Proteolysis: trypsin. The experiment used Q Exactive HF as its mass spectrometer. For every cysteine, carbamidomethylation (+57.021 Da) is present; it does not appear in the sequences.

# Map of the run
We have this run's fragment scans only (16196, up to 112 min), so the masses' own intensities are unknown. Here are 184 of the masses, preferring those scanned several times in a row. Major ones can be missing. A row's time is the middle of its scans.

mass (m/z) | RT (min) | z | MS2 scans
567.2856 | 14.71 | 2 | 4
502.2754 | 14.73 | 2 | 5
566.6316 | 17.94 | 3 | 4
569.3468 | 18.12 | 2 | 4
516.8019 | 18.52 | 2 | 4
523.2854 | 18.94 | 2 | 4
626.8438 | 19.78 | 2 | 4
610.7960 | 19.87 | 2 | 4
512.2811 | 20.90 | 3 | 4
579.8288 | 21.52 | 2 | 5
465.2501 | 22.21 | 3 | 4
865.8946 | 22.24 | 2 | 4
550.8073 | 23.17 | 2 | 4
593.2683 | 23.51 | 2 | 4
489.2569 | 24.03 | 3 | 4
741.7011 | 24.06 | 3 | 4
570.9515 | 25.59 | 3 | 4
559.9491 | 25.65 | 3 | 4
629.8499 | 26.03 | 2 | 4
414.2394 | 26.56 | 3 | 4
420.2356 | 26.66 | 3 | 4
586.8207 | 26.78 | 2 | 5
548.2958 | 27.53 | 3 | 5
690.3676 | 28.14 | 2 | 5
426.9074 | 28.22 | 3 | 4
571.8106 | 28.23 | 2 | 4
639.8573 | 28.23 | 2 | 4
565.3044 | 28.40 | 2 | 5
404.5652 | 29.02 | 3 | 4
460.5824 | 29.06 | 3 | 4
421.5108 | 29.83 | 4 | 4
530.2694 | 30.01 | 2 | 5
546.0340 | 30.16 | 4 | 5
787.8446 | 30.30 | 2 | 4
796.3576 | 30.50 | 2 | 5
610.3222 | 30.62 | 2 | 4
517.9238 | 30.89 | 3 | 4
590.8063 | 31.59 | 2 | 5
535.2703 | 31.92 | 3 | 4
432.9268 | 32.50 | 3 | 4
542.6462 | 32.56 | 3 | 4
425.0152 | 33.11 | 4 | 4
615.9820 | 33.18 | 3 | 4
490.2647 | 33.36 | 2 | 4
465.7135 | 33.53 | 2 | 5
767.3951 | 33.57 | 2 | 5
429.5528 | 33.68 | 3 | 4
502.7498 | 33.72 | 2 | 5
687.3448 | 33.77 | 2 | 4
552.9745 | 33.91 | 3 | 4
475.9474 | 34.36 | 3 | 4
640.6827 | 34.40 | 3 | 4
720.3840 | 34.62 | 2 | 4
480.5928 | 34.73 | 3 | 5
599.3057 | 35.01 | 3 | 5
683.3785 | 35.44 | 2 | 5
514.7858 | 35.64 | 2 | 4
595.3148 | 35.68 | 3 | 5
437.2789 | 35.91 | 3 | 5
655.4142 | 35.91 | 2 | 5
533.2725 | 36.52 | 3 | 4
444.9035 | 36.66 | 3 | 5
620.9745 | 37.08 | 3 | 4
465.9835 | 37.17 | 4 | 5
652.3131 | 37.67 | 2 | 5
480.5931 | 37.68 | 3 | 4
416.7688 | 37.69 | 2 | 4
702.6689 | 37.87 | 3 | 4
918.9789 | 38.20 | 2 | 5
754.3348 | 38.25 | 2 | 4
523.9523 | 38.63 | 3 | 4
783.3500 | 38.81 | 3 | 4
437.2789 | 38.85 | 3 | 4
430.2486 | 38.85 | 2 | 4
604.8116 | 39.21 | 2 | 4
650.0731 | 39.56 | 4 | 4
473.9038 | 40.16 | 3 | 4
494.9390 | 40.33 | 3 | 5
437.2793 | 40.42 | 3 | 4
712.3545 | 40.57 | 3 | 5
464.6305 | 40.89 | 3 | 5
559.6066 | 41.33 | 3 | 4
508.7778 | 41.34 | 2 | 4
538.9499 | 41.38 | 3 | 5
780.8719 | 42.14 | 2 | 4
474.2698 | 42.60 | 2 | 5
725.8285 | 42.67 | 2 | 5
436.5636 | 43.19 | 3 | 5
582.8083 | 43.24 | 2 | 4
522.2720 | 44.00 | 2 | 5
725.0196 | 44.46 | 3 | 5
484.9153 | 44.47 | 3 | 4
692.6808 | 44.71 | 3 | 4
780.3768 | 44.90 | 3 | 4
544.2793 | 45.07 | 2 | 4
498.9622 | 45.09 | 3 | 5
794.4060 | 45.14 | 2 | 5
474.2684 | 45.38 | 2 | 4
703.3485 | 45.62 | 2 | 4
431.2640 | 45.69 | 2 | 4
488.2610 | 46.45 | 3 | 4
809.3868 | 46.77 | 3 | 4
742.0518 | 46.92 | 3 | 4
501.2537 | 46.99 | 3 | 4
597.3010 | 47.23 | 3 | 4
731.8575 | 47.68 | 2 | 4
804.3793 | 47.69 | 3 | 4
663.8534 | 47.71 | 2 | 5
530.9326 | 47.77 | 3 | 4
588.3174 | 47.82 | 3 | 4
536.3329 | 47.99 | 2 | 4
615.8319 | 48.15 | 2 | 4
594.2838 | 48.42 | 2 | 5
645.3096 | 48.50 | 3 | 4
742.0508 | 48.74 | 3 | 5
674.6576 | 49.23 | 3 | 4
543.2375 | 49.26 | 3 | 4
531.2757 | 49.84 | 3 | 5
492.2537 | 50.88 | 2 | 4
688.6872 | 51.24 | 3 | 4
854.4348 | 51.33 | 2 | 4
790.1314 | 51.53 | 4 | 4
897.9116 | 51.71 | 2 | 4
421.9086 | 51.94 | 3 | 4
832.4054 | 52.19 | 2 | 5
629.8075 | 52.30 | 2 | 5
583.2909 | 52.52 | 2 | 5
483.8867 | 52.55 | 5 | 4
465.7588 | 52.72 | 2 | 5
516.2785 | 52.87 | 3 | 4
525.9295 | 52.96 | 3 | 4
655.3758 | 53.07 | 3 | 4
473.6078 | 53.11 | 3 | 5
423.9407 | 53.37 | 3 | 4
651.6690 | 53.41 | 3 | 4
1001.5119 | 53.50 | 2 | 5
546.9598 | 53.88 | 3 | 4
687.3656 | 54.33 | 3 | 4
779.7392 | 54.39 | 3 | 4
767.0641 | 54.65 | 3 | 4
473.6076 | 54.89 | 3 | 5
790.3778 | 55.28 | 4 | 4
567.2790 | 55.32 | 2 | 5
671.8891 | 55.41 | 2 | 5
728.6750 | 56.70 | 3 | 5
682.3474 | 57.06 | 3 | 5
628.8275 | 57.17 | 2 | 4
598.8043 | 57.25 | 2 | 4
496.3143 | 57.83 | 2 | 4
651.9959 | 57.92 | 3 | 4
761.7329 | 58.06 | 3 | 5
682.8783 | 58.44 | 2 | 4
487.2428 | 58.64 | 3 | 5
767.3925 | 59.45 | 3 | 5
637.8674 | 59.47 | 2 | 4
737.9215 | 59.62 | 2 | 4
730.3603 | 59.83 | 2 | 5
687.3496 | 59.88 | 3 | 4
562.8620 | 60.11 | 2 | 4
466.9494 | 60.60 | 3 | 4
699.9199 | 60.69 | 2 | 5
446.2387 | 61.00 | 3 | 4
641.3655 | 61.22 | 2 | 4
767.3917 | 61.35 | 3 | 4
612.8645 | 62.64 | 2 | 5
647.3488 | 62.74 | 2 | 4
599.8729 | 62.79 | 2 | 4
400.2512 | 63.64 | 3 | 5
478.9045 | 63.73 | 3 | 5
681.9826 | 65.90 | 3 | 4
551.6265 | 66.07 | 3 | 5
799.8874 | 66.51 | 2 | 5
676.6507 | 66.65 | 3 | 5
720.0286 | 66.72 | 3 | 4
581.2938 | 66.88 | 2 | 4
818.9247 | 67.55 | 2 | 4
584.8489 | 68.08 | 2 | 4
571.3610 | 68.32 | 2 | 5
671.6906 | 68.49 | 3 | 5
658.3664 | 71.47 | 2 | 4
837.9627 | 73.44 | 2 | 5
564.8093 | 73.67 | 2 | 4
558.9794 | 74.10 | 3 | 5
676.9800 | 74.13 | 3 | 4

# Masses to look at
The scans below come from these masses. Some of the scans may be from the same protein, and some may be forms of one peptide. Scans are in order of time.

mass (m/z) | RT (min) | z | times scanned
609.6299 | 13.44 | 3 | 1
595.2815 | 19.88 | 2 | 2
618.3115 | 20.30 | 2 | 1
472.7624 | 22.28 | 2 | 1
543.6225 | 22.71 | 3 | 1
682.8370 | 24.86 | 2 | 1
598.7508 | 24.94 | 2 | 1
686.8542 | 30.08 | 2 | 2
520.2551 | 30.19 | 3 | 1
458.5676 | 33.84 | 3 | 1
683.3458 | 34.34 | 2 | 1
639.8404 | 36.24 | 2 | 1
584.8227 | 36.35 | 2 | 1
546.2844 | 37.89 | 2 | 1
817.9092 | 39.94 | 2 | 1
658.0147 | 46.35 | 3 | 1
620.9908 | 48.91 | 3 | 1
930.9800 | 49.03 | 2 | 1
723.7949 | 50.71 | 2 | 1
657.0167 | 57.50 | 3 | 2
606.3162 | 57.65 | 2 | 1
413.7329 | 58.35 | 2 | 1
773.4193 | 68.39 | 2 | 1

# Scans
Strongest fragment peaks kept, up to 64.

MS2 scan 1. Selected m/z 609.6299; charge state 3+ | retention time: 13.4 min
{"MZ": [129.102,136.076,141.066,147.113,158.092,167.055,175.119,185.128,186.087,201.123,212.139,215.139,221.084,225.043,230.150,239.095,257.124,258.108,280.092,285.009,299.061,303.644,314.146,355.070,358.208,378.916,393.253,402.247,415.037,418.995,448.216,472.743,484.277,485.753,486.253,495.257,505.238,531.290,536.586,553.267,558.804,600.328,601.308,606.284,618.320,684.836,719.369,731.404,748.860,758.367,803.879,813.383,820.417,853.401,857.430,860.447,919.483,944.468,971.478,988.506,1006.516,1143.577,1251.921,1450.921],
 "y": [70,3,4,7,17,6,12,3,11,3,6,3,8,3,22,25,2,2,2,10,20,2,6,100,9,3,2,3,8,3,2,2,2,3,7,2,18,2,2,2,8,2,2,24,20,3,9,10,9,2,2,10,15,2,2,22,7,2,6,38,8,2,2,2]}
Marked peaks:
- y1, 175.12
- y4, 448.22
- y5, 505.24
- y6, 606.28
- y6++, 303.64
- y7, 719.37
- y8, 820.42
- y9, 919.48
- y10, 1006.52
- y11, 1143.58
- b2, 186.09
- b3, 314.15
- y10-H2O, 988.51
- y14-NH3++, 748.86
- a2, 158.09
Best hit: NAQQQNHSVTLTGGTDR
Chance of being right: 99%

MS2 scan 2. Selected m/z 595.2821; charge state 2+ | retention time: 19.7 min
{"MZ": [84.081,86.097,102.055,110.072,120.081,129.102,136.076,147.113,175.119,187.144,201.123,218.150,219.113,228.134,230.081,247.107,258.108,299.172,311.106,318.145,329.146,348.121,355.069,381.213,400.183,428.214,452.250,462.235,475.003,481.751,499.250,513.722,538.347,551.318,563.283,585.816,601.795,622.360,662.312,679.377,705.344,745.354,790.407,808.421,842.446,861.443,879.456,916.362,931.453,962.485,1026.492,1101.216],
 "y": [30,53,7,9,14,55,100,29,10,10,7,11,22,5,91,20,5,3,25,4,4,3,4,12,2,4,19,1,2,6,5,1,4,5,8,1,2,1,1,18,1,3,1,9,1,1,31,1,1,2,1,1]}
Marked peaks:
- y1, 147.11
- y2, 218.15
- y3, 381.21
- y4, 452.25
- y5, 551.32
- y6, 622.36
- y7, 679.38
- y8, 808.42
- y9, 879.46
- y10, 1026.49
- b2, 311.11
- y1-H2O, 129.10
- y2-NH3, 201.12
- y8-H2O, 790.41
- y9-H2O, 861.44
- b2-CH4SO, 247.11
- b3-CH4SO, 318.15
- b8-CH4SO, 745.35
- precursor-CH4SO++, 563.28
- GAV internal, 228.13
- AEG internal, 258.11
- GAVA internal, 299.17
- AEGA internal, 329.15
- M[+15.9949]AE internal, 348.12
- immonium K-NH3, 84.08
- immonium E, 102.06
- immonium Y, 136.08
Best hit: YM[+15.9949]AEGAVAYAK
Chance of being right: 99%

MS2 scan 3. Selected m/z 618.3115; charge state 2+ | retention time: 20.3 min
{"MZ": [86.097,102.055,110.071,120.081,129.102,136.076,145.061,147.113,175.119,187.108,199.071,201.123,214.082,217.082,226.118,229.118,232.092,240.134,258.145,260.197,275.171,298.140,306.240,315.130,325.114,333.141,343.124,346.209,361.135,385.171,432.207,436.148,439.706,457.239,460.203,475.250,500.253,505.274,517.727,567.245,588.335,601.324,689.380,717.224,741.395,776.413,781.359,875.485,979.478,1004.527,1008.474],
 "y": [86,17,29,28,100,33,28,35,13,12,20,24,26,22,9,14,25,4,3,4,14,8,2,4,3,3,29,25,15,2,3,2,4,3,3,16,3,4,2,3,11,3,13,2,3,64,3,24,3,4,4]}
Marked peaks:
- y1, 147.11
- y3, 275.17
- y4, 346.21
- y5, 475.25
- y6, 588.34
- y7, 689.38
- y8, 776.41
- y9, 875.49
- y10, 1004.53
- b2, 145.06
- b3, 232.09
- b4, 361.14
- b5, 460.20
- y1-H2O, 129.10
- y2-NH3, 201.12
- y3-NH3, 258.15
- y5-H2O, 457.24
- b3-H2O, 214.08
- b4-H2O, 343.12
- a4, 333.14
- a5, 432.21
- VS internal, 187.11
- SE-H2O internal, 199.07
- SE internal, 217.08
- EV internal, 229.12
- immonium L/I, 86.10
- immonium E, 102.06
Best hit: SGSEVSTLEAGAK
Chance of being right: 99%

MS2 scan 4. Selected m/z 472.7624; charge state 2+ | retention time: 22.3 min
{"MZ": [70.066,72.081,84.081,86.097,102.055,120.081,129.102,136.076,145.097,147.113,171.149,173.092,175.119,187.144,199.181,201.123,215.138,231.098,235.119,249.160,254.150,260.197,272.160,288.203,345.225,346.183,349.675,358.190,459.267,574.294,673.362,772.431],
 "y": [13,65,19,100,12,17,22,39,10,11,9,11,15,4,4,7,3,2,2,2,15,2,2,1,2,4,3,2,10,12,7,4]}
Marked peaks:
- y1, 175.12
- y3, 346.18
- y4, 459.27
- y5, 574.29
- y6, 673.36
- y7, 772.43
- b2, 173.09
- b3, 272.16
- b3-H2O, 254.15
- a2, 145.10
- TV internal, 201.12
- immonium V, 72.08
- immonium L/I, 86.10
Best hit: ATVVDLGNR
Chance of being right: 90%

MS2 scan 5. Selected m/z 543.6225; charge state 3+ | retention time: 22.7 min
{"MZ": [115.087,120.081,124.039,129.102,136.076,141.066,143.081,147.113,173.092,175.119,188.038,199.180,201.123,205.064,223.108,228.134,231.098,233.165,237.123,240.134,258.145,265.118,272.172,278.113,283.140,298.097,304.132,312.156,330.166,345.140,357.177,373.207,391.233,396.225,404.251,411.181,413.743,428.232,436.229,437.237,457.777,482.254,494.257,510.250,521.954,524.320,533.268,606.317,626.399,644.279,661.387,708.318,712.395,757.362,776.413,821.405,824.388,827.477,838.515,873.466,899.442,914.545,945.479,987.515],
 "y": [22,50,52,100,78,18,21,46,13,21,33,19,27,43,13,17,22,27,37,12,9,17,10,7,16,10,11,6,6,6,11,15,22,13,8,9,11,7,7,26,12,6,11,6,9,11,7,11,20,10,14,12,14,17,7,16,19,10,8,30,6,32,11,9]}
Marked peaks:
- y1, 147.11
- y3, 391.23
- y8, 914.55
- y8++, 457.78
- y10++, 606.32
- y12++, 712.40
- b2, 205.06
- b3, 304.13
- y1-H2O, 129.10
- b2-CH4SO, 141.07
- b3-CH4SO, 240.13
- precursor-CH4SO+++, 521.95
- immonium F, 120.08
Best hit: GM[+15.9949]VLCHPGQIKPFK as its M+1 isotope
Chance of being right: 75%

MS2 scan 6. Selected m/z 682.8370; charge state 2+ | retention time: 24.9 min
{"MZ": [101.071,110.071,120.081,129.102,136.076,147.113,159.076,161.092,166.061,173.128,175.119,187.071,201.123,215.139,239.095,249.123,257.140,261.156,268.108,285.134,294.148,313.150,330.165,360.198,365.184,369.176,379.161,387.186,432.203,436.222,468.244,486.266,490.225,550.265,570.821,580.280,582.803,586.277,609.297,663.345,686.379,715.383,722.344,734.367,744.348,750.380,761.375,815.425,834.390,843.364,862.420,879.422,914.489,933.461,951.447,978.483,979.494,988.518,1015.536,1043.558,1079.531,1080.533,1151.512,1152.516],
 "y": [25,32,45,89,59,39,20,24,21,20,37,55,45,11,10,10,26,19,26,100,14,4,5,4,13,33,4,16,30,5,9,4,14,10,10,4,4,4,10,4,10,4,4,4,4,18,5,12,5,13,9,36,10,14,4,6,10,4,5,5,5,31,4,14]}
Marked peaks:
- y1, 147.11
- y2, 294.15
- y3, 365.18
- y4, 436.22
- y5, 550.27
- y6, 663.35
- y7, 750.38
- y8, 879.42
- y9, 978.48
- y10, 1079.53
- b2, 187.07
- b4, 387.19
- y1-H2O, 129.10
- y5-CH4SO, 486.27
- y7-CH4SO, 686.38
- y8-CH4SO, 815.43
- y9-CH4SO, 914.49
- y10-CH4SO, 1015.54
- b4-H2O, 369.18
- b5-H2O, 468.24
- a2, 159.08
- EVT internal, 330.17
Best hit: GEVTVESINAAM[+15.9949]K
Chance of being right: 90%

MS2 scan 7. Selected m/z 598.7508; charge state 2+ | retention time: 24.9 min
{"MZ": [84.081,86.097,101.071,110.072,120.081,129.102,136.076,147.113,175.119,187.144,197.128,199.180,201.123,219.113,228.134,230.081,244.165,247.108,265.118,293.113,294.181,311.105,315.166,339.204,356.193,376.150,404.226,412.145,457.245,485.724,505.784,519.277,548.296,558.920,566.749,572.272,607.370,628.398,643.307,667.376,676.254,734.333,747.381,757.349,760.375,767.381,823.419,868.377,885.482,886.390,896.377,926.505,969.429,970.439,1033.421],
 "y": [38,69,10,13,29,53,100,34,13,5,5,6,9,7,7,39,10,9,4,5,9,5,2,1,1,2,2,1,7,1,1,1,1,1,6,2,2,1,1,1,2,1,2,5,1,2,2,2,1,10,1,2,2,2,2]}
Marked peaks:
- y1, 147.11
- y2, 294.18
- y3, 457.25
- y4, 572.27
- y5, 643.31
- y6, 757.35
- y7, 886.39
- y8, 1033.42
- b2, 311.11
- y1-H2O, 129.10
- y7-H2O, 868.38
- y8-CH4SO, 969.43
- b2-CH4SO, 247.11
- b3-CH4SO, 376.15
- b6-CH4SO, 676.25
- precursor-CH4SO++, 566.75
- immonium K-NH3, 84.08
- immonium F, 120.08
- immonium Y, 136.08
- y8-CH4SO 13C, 970.44
Best hit: YM[+15.9949]ENADYFK
Chance of being right: 95%

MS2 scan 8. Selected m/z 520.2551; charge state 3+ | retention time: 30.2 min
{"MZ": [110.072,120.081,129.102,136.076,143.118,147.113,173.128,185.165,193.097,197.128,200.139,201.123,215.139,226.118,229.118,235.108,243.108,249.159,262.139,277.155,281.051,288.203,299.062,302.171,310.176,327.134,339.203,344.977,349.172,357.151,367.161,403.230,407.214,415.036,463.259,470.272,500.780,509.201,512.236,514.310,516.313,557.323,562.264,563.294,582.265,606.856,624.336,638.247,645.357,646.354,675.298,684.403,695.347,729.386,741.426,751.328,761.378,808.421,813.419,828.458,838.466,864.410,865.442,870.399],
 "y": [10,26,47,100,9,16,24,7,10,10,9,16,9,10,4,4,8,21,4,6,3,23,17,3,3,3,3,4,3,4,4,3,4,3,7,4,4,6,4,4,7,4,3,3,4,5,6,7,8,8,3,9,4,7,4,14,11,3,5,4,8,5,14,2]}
Marked peaks:
- y1, 147.11
- y2, 262.14
- y4, 509.20
- y5, 638.25
- y6, 751.33
- y7, 864.41
- b2, 243.11
- b3, 357.15
- b5, 582.27
- b6, 695.35
- y1-H2O, 129.10
- y6-H2O++, 367.16
Best hit: NQNPQIILESCDK
Chance of being right: 90%

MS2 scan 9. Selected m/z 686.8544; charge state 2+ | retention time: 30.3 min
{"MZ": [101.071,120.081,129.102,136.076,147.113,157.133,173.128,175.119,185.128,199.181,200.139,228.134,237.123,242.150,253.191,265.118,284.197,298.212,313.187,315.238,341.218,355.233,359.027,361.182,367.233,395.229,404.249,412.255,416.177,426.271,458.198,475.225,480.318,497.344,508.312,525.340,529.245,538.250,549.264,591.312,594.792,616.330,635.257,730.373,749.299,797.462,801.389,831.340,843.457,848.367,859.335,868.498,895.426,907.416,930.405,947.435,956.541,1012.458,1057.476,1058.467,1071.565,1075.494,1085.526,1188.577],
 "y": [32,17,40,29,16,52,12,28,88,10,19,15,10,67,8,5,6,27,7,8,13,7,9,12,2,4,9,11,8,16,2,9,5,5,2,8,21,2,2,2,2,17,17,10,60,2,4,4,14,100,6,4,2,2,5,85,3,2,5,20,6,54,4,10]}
Marked peaks:
- y1, 175.12
- y3, 361.18
- y4, 475.23
- y5, 635.26
- y6, 749.30
- y7, 848.37
- y8, 947.44
- y9, 1075.49
- y9++, 538.25
- y10, 1188.58
- y10++, 594.79
- b2, 185.13
- b3, 298.21
- b4, 426.27
- b5, 525.34
- y4-NH3, 458.20
- y7-NH3, 831.34
- y7-NH3++, 416.18
- y8-NH3, 930.41
- y9-H2O, 1057.48
- y9-NH3, 1058.47
- y9-H2O++, 529.25
- b5-NH3, 508.31
- a2, 157.13
- a5, 497.34
- QV-CO internal, 200.14
- QV internal, 228.13
- IQ internal, 242.15
- VVN internal, 313.19
- IQV internal, 341.22
- LIQ internal, 355.23
- immonium Q, 101.07
Best hit: ALIQVVNCNGER
Chance of being right: 99%

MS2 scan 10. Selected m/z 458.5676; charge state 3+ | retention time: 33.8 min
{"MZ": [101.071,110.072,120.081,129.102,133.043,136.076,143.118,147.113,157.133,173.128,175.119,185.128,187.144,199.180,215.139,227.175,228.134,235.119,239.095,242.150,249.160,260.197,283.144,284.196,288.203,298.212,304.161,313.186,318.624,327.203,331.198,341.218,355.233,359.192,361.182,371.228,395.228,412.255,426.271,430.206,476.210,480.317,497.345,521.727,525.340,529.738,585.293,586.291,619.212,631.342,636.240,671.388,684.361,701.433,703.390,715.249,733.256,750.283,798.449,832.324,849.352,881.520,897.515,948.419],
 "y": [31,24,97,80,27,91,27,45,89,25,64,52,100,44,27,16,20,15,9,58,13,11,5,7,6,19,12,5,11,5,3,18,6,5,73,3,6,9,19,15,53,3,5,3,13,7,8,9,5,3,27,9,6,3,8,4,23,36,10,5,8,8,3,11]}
Relative to scan 9, this peptide measures about 0.99 Da heavier. Recurring here: that scan's b2, b3, b4, b5, y1 and y3. Shifted by that mass: that scan's y4 to 476.21, y5 to 636.24, y6 to 750.28, y7 to 849.35, y8 to 948.42.
Marked peaks:
- y1, 175.12
- y2, 304.16
- y3, 361.18
- y4, 476.21
- y5, 636.24
- y5++, 318.62
- y6, 750.28
- y7, 849.35
- y8, 948.42
- b2, 185.13
- b3, 298.21
- b4, 426.27
- b5, 525.34
- y5-NH3, 619.21
- y6-NH3, 733.26
- y7-NH3, 832.32
- y9-H2O++, 529.74
- a2, 157.13
- a5, 497.35
- VVN internal, 313.19
- QVV internal, 327.20
- IQV internal, 341.22
- LIQ internal, 355.23
- immonium Q, 101.07
- immonium C(cam), 133.04
Best hit: ALIQVVNCN[+0.9840]GER
Chance of being right: 99%

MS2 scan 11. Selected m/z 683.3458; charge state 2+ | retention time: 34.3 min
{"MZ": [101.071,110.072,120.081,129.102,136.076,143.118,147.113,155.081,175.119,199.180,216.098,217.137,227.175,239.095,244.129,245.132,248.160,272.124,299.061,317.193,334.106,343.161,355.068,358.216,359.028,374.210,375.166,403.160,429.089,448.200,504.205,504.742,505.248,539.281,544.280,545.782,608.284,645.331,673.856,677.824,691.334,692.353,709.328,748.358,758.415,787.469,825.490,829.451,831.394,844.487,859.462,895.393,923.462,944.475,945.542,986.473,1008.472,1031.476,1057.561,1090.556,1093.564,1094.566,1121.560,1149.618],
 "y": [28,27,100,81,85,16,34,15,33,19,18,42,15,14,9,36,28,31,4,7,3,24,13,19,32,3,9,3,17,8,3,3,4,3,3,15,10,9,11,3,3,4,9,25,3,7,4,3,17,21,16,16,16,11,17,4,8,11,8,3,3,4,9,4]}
Marked peaks:
- y1, 175.12
- y3, 317.19
- y7, 691.33
- y8, 748.36
- y9, 895.39
- y9++, 448.20
- y10, 1008.47
- y10++, 504.74
- y11, 1121.56
- b2, 245.13
- b3, 358.22
- y9-CH4SO, 831.39
- y10-CH4SO, 944.48
- y11-CH4SO, 1057.56
- a2, 217.14
- GSA internal, 216.10
- ILM[+15.9949] internal, 374.21
- y10++ 13C, 505.25
Best hit: MIILM[+15.9949]GSATDAAR
Chance of being right: 99%

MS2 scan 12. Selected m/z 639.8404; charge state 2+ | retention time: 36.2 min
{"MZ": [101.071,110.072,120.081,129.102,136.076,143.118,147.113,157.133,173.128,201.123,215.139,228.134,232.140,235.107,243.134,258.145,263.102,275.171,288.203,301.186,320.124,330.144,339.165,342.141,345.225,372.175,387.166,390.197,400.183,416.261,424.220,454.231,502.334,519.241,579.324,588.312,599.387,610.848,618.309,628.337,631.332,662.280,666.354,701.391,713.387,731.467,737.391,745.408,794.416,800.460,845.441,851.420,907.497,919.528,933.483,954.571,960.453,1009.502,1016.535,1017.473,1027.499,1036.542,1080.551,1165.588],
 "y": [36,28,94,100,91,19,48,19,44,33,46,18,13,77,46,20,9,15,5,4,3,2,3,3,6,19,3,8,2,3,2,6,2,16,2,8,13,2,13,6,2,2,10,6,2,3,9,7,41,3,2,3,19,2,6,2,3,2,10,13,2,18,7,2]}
Marked peaks:
- y2, 232.14
- y3, 345.23
- y4, 416.26
- y5, 579.32
- y6, 666.35
- y7, 737.39
- y8, 794.42
- y9, 907.50
- y10, 1036.54
- y11, 1165.59
- b2, 243.13
- b3, 372.18
- a2, 215.14
- immonium Y, 136.08
Best hit: IEEIGASYAIGR
Chance of being right: 99%
Likely also present: DFGDNLVEDQK [z=2] - y1 147.11, b2 263.10, y2 275.17, b3 320.12, y3 390.20, y4 519.24, y5 618.31, b6 662.28, y7 845.44

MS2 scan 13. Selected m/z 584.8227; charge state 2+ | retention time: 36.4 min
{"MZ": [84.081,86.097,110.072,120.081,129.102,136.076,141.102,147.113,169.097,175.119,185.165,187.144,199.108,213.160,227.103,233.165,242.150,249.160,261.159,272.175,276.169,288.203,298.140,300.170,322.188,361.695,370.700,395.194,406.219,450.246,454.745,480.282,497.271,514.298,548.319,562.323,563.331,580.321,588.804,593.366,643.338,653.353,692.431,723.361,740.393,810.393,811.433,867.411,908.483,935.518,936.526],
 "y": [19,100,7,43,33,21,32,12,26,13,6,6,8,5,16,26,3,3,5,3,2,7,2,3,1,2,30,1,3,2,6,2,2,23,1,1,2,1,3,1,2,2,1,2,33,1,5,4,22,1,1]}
Marked peaks:
- y1, 175.12
- y2, 288.20
- y4, 514.30
- y5, 643.34
- y6, 740.39
- y6++, 370.70
- y7, 811.43
- y7++, 406.22
- y8, 908.48
- y8++, 454.75
- b2, 261.16
- y4-NH3, 497.27
- y6-NH3, 723.36
- y6-H2O++, 361.70
- a2, 233.17
- PA-CO internal, 141.10
- PA internal, 169.10
- PE-CO internal, 199.11
- PE internal, 227.10
- APE internal, 298.14
- PAPE internal, 395.19
- immonium L/I, 86.10
- immonium F, 120.08
Best hit: FIPAPEPEIR
Chance of being right: 95%

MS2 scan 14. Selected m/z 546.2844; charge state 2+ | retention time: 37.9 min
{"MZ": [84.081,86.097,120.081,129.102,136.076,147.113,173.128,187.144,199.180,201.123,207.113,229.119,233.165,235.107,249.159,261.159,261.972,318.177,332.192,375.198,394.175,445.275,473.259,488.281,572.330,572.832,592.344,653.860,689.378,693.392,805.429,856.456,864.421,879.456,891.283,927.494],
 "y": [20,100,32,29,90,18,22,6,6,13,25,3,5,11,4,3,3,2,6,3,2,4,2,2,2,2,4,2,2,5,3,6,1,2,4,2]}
Marked peaks:
- y1, 147.11
- y3, 332.19
- y4, 445.28
- y5, 592.34
- y6, 693.39
- y7, 856.46
- y8, 927.49
- b2, 235.11
- y1-H2O, 129.10
- a2, 207.11
- FL-CO internal, 233.17
- FL internal, 261.16
- immonium K-NH3, 84.08
- immonium L/I, 86.10
- immonium F, 120.08
- immonium Y, 136.08
Best hit: YAYTFLGQK as its M+1 isotope
Chance of being right: 99%

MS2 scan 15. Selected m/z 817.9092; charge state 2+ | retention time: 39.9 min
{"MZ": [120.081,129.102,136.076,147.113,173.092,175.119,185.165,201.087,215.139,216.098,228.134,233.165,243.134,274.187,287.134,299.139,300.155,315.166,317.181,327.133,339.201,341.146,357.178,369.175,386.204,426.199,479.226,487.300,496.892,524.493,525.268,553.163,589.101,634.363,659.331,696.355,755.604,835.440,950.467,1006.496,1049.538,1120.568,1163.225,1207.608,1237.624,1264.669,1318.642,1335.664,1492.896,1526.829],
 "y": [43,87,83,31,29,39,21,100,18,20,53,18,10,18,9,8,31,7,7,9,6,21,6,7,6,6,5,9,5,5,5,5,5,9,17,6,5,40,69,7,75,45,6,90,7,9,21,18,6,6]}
Marked peaks:
- y1, 175.12
- y2, 274.19
- y4, 487.30
- y5, 634.36
- y7, 835.44
- y8, 950.47
- y9, 1049.54
- y9++, 525.27
- y10, 1120.57
- y11, 1207.61
- y12, 1335.66
- b2, 201.09
- b3, 300.16
- y12-NH3, 1318.64
- y12-H2O++, 659.33
- a2, 173.09
- QS internal, 216.10
- VQ internal, 228.13
- QSA internal, 287.13
- VQS internal, 315.17
- EVQ internal, 357.18
- VQSA internal, 386.20
- immonium F, 120.08
Best hit: AEVQSAVDNSFNVVR
Chance of being right: 99%

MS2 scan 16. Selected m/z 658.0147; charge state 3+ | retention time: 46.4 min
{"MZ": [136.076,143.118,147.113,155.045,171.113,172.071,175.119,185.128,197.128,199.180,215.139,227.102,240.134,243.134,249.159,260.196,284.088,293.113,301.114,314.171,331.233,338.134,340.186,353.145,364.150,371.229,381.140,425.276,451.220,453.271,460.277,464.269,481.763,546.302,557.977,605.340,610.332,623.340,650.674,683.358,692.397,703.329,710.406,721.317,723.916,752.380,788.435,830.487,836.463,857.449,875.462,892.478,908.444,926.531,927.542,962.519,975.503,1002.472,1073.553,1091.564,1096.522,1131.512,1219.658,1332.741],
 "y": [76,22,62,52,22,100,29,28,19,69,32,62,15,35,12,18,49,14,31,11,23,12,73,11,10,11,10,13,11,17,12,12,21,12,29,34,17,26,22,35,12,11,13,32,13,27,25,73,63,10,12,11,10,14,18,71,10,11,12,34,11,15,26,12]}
Marked peaks:
- y1, 147.11
- y2, 260.20
- y3, 331.23
- y4, 460.28
- y5, 623.34
- y6, 752.38
- y8, 962.52
- y8++, 481.76
- y9, 1091.56
- y10, 1219.66
- y10++, 610.33
- y11, 1332.74
- y14++, 836.46
- y14+++, 557.98
- b2, 172.07
- b3, 301.11
- y9-H2O, 1073.55
- y15-NH3++, 892.48
- b2-NH3, 155.05
- b3-NH3, 284.09
- b4-NH3, 381.14
- AI internal, 185.13
- EL-CO internal, 215.14
- EP internal, 227.10
- EL internal, 243.13
- EY internal, 293.11
- EAI internal, 314.17
- PEL internal, 340.19
- YEA internal, 364.15
- IKE internal, 371.23
- PELI internal, 453.27
- PLEYEA internal, 703.33
- PELIKE internal, 710.41
- immonium Y, 136.08
Best hit: GNEPELIKEPLEYEAIK
Chance of being right: 99%

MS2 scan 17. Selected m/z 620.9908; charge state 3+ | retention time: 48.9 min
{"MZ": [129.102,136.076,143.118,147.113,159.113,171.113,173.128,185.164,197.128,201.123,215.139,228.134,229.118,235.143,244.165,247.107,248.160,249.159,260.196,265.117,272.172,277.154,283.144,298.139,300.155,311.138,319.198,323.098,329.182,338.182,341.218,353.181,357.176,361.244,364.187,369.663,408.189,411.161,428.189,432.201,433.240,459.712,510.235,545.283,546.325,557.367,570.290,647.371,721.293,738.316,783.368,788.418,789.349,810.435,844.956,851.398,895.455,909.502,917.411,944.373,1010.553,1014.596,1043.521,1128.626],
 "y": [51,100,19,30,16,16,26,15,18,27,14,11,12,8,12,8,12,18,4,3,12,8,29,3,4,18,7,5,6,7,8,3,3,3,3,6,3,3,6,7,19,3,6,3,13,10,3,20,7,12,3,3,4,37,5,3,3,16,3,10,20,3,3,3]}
Marked peaks:
- y1, 147.11
- y2, 248.16
- y3, 319.20
- y4, 433.24
- y5, 546.33
- y6, 647.37
- y7, 810.44
- y8, 909.50
- y9, 1010.55
- b2, 311.14
- b4, 510.24
- b6, 738.32
- b7, 851.40
- y1-H2O, 129.10
- b6-NH3, 721.29
- a2, 283.14
- TV-CO internal, 173.13
- IT-H2O internal, 197.13
- TV internal, 201.12
- IT internal, 215.14
- NI internal, 228.13
- YT-H2O internal, 247.11
- YT internal, 265.12
- NIT internal, 329.18
- TVY internal, 364.19
- AQNN internal, 428.19
- immonium Y, 136.08
Best hit: YFAQNNITVYTINATK
Chance of being right: 99%

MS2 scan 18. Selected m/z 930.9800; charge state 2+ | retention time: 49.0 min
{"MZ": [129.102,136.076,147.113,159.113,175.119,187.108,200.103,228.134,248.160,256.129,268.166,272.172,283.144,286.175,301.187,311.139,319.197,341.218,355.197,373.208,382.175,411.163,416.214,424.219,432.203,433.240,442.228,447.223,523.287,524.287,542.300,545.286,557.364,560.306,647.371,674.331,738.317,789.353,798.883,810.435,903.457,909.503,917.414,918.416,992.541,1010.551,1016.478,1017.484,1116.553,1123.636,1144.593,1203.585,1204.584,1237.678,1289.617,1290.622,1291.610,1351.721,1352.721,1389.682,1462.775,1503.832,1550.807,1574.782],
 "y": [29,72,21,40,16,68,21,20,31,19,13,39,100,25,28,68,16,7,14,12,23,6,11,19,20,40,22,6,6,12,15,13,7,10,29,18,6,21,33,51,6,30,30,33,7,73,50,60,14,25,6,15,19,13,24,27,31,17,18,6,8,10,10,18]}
Same neutral mass as scan 17, at another charge and at about the same time. The peaks in common include that scan's y1, y2, y3, y4, y6, y7, y8 and y9.
Marked peaks:
- y1, 147.11
- y2, 248.16
- y3, 319.20
- y4, 433.24
- y6, 647.37
- y7, 810.44
- y8, 909.50
- y9, 1010.55
- y10, 1123.64
- y11, 1237.68
- y12, 1351.72
- y14, 1550.81
- b2, 311.14
- b3, 382.18
- b6, 738.32
- y1-H2O, 129.10
- y3-H2O, 301.19
- y4-NH3, 416.21
- y9-H2O, 992.54
- a2, 283.14
- AQ internal, 200.10
- NI internal, 228.13
- immonium Y, 136.08
- y12 13C, 1352.72
Best hit: YFAQNNITVYTINATK
Chance of being right: 99%

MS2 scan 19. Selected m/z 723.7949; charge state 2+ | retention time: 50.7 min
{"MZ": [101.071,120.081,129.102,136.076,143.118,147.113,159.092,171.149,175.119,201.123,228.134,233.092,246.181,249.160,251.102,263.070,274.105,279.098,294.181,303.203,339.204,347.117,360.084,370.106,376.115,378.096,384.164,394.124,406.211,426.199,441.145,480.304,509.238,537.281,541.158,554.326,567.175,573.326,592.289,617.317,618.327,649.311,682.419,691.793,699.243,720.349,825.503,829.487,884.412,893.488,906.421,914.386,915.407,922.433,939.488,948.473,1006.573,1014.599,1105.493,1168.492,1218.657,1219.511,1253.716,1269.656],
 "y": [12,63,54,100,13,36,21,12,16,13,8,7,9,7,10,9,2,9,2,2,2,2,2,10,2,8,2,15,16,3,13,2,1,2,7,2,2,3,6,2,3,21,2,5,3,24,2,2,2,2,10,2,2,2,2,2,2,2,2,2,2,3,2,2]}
Marked peaks:
- y1, 147.11
- y2, 246.18
- y3, 406.21
- y4, 592.29
- y5, 649.31
- y6, 720.35
- y7, 906.42
- y9, 1168.49
- b2, 279.10
- b3, 394.12
- b4, 541.16
- y1-H2O, 129.10
- y10-CH4SO, 1219.51
- b3-H2O, 376.12
- a2, 251.10
- precursor-CH4SO++, 691.79
- DM[+15.9949] internal, 263.07
- WC internal, 347.12
- DDM[+15.9949] internal, 378.10
- immonium Y, 136.08
- immonium W, 159.09
Best hit: YDDM[+15.9949]WAGWCVK
Chance of being right: 99%

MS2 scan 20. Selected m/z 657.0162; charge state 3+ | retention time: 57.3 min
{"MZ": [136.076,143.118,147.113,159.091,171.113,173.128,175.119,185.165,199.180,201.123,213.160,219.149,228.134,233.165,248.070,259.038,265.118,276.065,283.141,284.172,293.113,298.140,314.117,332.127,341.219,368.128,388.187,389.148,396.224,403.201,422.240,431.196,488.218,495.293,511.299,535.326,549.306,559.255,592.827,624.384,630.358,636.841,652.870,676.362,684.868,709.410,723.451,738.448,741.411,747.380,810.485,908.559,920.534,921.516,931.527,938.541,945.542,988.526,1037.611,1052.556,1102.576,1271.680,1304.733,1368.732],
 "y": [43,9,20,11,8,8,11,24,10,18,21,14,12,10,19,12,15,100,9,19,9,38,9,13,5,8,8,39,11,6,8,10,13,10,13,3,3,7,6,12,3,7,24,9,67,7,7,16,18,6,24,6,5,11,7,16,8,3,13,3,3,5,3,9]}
Marked peaks:
- y1, 147.11
- y3, 341.22
- y3++, 171.11
- b4, 403.20
Best hit: LMASGPRCGLNEINLPPK as its M+2 isotope
Chance of being right: 25%

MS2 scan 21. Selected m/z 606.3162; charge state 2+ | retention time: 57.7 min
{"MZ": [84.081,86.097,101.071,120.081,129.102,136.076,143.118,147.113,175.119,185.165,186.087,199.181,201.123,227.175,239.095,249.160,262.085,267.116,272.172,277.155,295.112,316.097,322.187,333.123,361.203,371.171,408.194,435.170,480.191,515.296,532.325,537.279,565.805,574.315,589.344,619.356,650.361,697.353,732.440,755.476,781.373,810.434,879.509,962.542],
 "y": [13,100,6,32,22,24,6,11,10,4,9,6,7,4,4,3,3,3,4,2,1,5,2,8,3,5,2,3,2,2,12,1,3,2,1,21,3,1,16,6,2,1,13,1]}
Marked peaks:
- y1, 175.12
- y2, 322.19
- y4, 532.33
- y5, 619.36
- y6, 732.44
- y7, 879.51
- b2, 186.09
- b3, 333.12
- b4, 480.19
- y4-NH3, 515.30
- y8-CH4SO, 962.54
- b3-NH3, 316.10
- precursor-CH4SO++, 574.32
- LS internal, 201.12
- NM[+15.9949] internal, 262.09
- M[+15.9949]F-CO internal, 267.12
- M[+15.9949]F internal, 295.11
- M[+15.9949]FL internal, 408.19
- immonium L/I, 86.10
- immonium F, 120.08
Best hit: ANM[+15.9949]FLSPLFR
Chance of being right: 99%

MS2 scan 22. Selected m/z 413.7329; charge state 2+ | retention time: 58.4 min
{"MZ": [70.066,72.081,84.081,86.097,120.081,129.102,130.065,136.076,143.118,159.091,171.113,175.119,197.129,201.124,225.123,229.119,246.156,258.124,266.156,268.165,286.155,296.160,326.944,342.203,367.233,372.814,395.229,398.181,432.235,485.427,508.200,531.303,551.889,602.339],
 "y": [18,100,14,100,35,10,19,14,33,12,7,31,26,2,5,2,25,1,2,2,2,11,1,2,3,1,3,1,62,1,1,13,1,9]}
Marked peaks:
- y1, 175.12
- y2, 246.16
- y3, 432.24
- y4, 531.30
- y4++, 266.16
- y5, 602.34
- b2, 225.12
- b3, 296.16
- b4, 395.23
- a2, 197.13
- a3, 268.17
- a4, 367.23
- AV-CO internal, 143.12
- AV internal, 171.11
- WA internal, 258.12
- VW internal, 286.16
- immonium V, 72.08
- immonium L/I, 86.10
- immonium W, 159.09
Best hit: [-17.0265]-QIAVWAR
Chance of being right: 75%

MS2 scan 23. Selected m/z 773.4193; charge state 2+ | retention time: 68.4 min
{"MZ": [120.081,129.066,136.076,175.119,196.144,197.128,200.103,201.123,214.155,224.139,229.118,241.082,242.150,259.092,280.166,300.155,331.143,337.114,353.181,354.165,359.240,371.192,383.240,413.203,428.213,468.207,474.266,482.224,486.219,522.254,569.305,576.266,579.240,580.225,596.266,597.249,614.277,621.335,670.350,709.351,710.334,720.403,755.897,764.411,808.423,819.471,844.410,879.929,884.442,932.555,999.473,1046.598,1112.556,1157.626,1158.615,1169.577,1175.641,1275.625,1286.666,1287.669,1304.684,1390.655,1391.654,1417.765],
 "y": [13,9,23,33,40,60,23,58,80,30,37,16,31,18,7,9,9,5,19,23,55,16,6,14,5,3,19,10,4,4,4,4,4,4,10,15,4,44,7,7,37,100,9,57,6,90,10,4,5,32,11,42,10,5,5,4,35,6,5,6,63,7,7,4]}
Marked peaks:
- y1, 175.12
- y3, 359.24
- y4, 474.27
- y5, 621.34
- y6, 720.40
- y7, 819.47
- y8, 932.56
- y9, 1046.60
- y10, 1175.64
- y11, 1304.68
- y12, 1417.77
- b2, 242.15
- b3, 371.19
- b5, 614.28
- y10-H2O, 1157.63
- y10-NH3, 1158.62
- y11-H2O, 1286.67
- b2-H2O, 224.14
- b3-H2O, 353.18
- b3-NH3, 354.17
- b4-H2O, 482.22
- b5-H2O, 596.27
- b5-NH3, 597.25
- b6-H2O, 709.35
- b6-NH3, 710.33
- b7-H2O, 808.42
- b10-H2O, 1169.58
- a2, 214.16
- precursor-H2O++, 764.41
- DL-CO internal, 201.12
- DL internal, 229.12
- EE-H2O internal, 241.08
- EE internal, 259.09
- DLA internal, 300.16
- LEEN internal, 486.22
- immonium F, 120.08
- y11-H2O 13C, 1287.67
Best hit: QLEENLVVFDLAR
Chance of being right: 99%

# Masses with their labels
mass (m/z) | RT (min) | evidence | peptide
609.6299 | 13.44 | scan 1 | NAQQQNHSVTLTGGTDR
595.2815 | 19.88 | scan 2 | YM[+15.9949]AEGAVAYAK
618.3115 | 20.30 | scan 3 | SGSEVSTLEAGAK
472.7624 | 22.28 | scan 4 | ATVVDLGNR
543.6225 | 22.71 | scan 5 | GM[+15.9949]VLCHPGQIKPFK as its M+1 isotope (uncertain)
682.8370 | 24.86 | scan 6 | GEVTVESINAAM[+15.9949]K
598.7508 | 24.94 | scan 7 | YM[+15.9949]ENADYFK
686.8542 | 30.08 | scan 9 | ALIQVVNCNGER
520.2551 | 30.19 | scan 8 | NQNPQIILESCDK
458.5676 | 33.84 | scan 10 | ALIQVVNCN[+0.9840]GER
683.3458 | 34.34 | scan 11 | MIILM[+15.9949]GSATDAAR
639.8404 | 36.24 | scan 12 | IEEIGASYAIGR
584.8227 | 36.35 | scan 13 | FIPAPEPEIR
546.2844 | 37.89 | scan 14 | YAYTFLGQK as its M+1 isotope
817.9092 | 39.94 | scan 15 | AEVQSAVDNSFNVVR
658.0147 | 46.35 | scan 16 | GNEPELIKEPLEYEAIK
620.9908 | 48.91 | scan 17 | YFAQNNITVYTINATK
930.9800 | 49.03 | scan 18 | YFAQNNITVYTINATK
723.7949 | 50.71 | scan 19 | YDDM[+15.9949]WAGWCVK
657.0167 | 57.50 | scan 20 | LMASGPRCGLNEINLPPK as its M+2 isotope (only a guess)
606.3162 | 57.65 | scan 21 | ANM[+15.9949]FLSPLFR
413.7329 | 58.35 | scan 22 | [-17.0265]-QIAVWAR (uncertain)
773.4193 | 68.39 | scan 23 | QLEENLVVFDLAR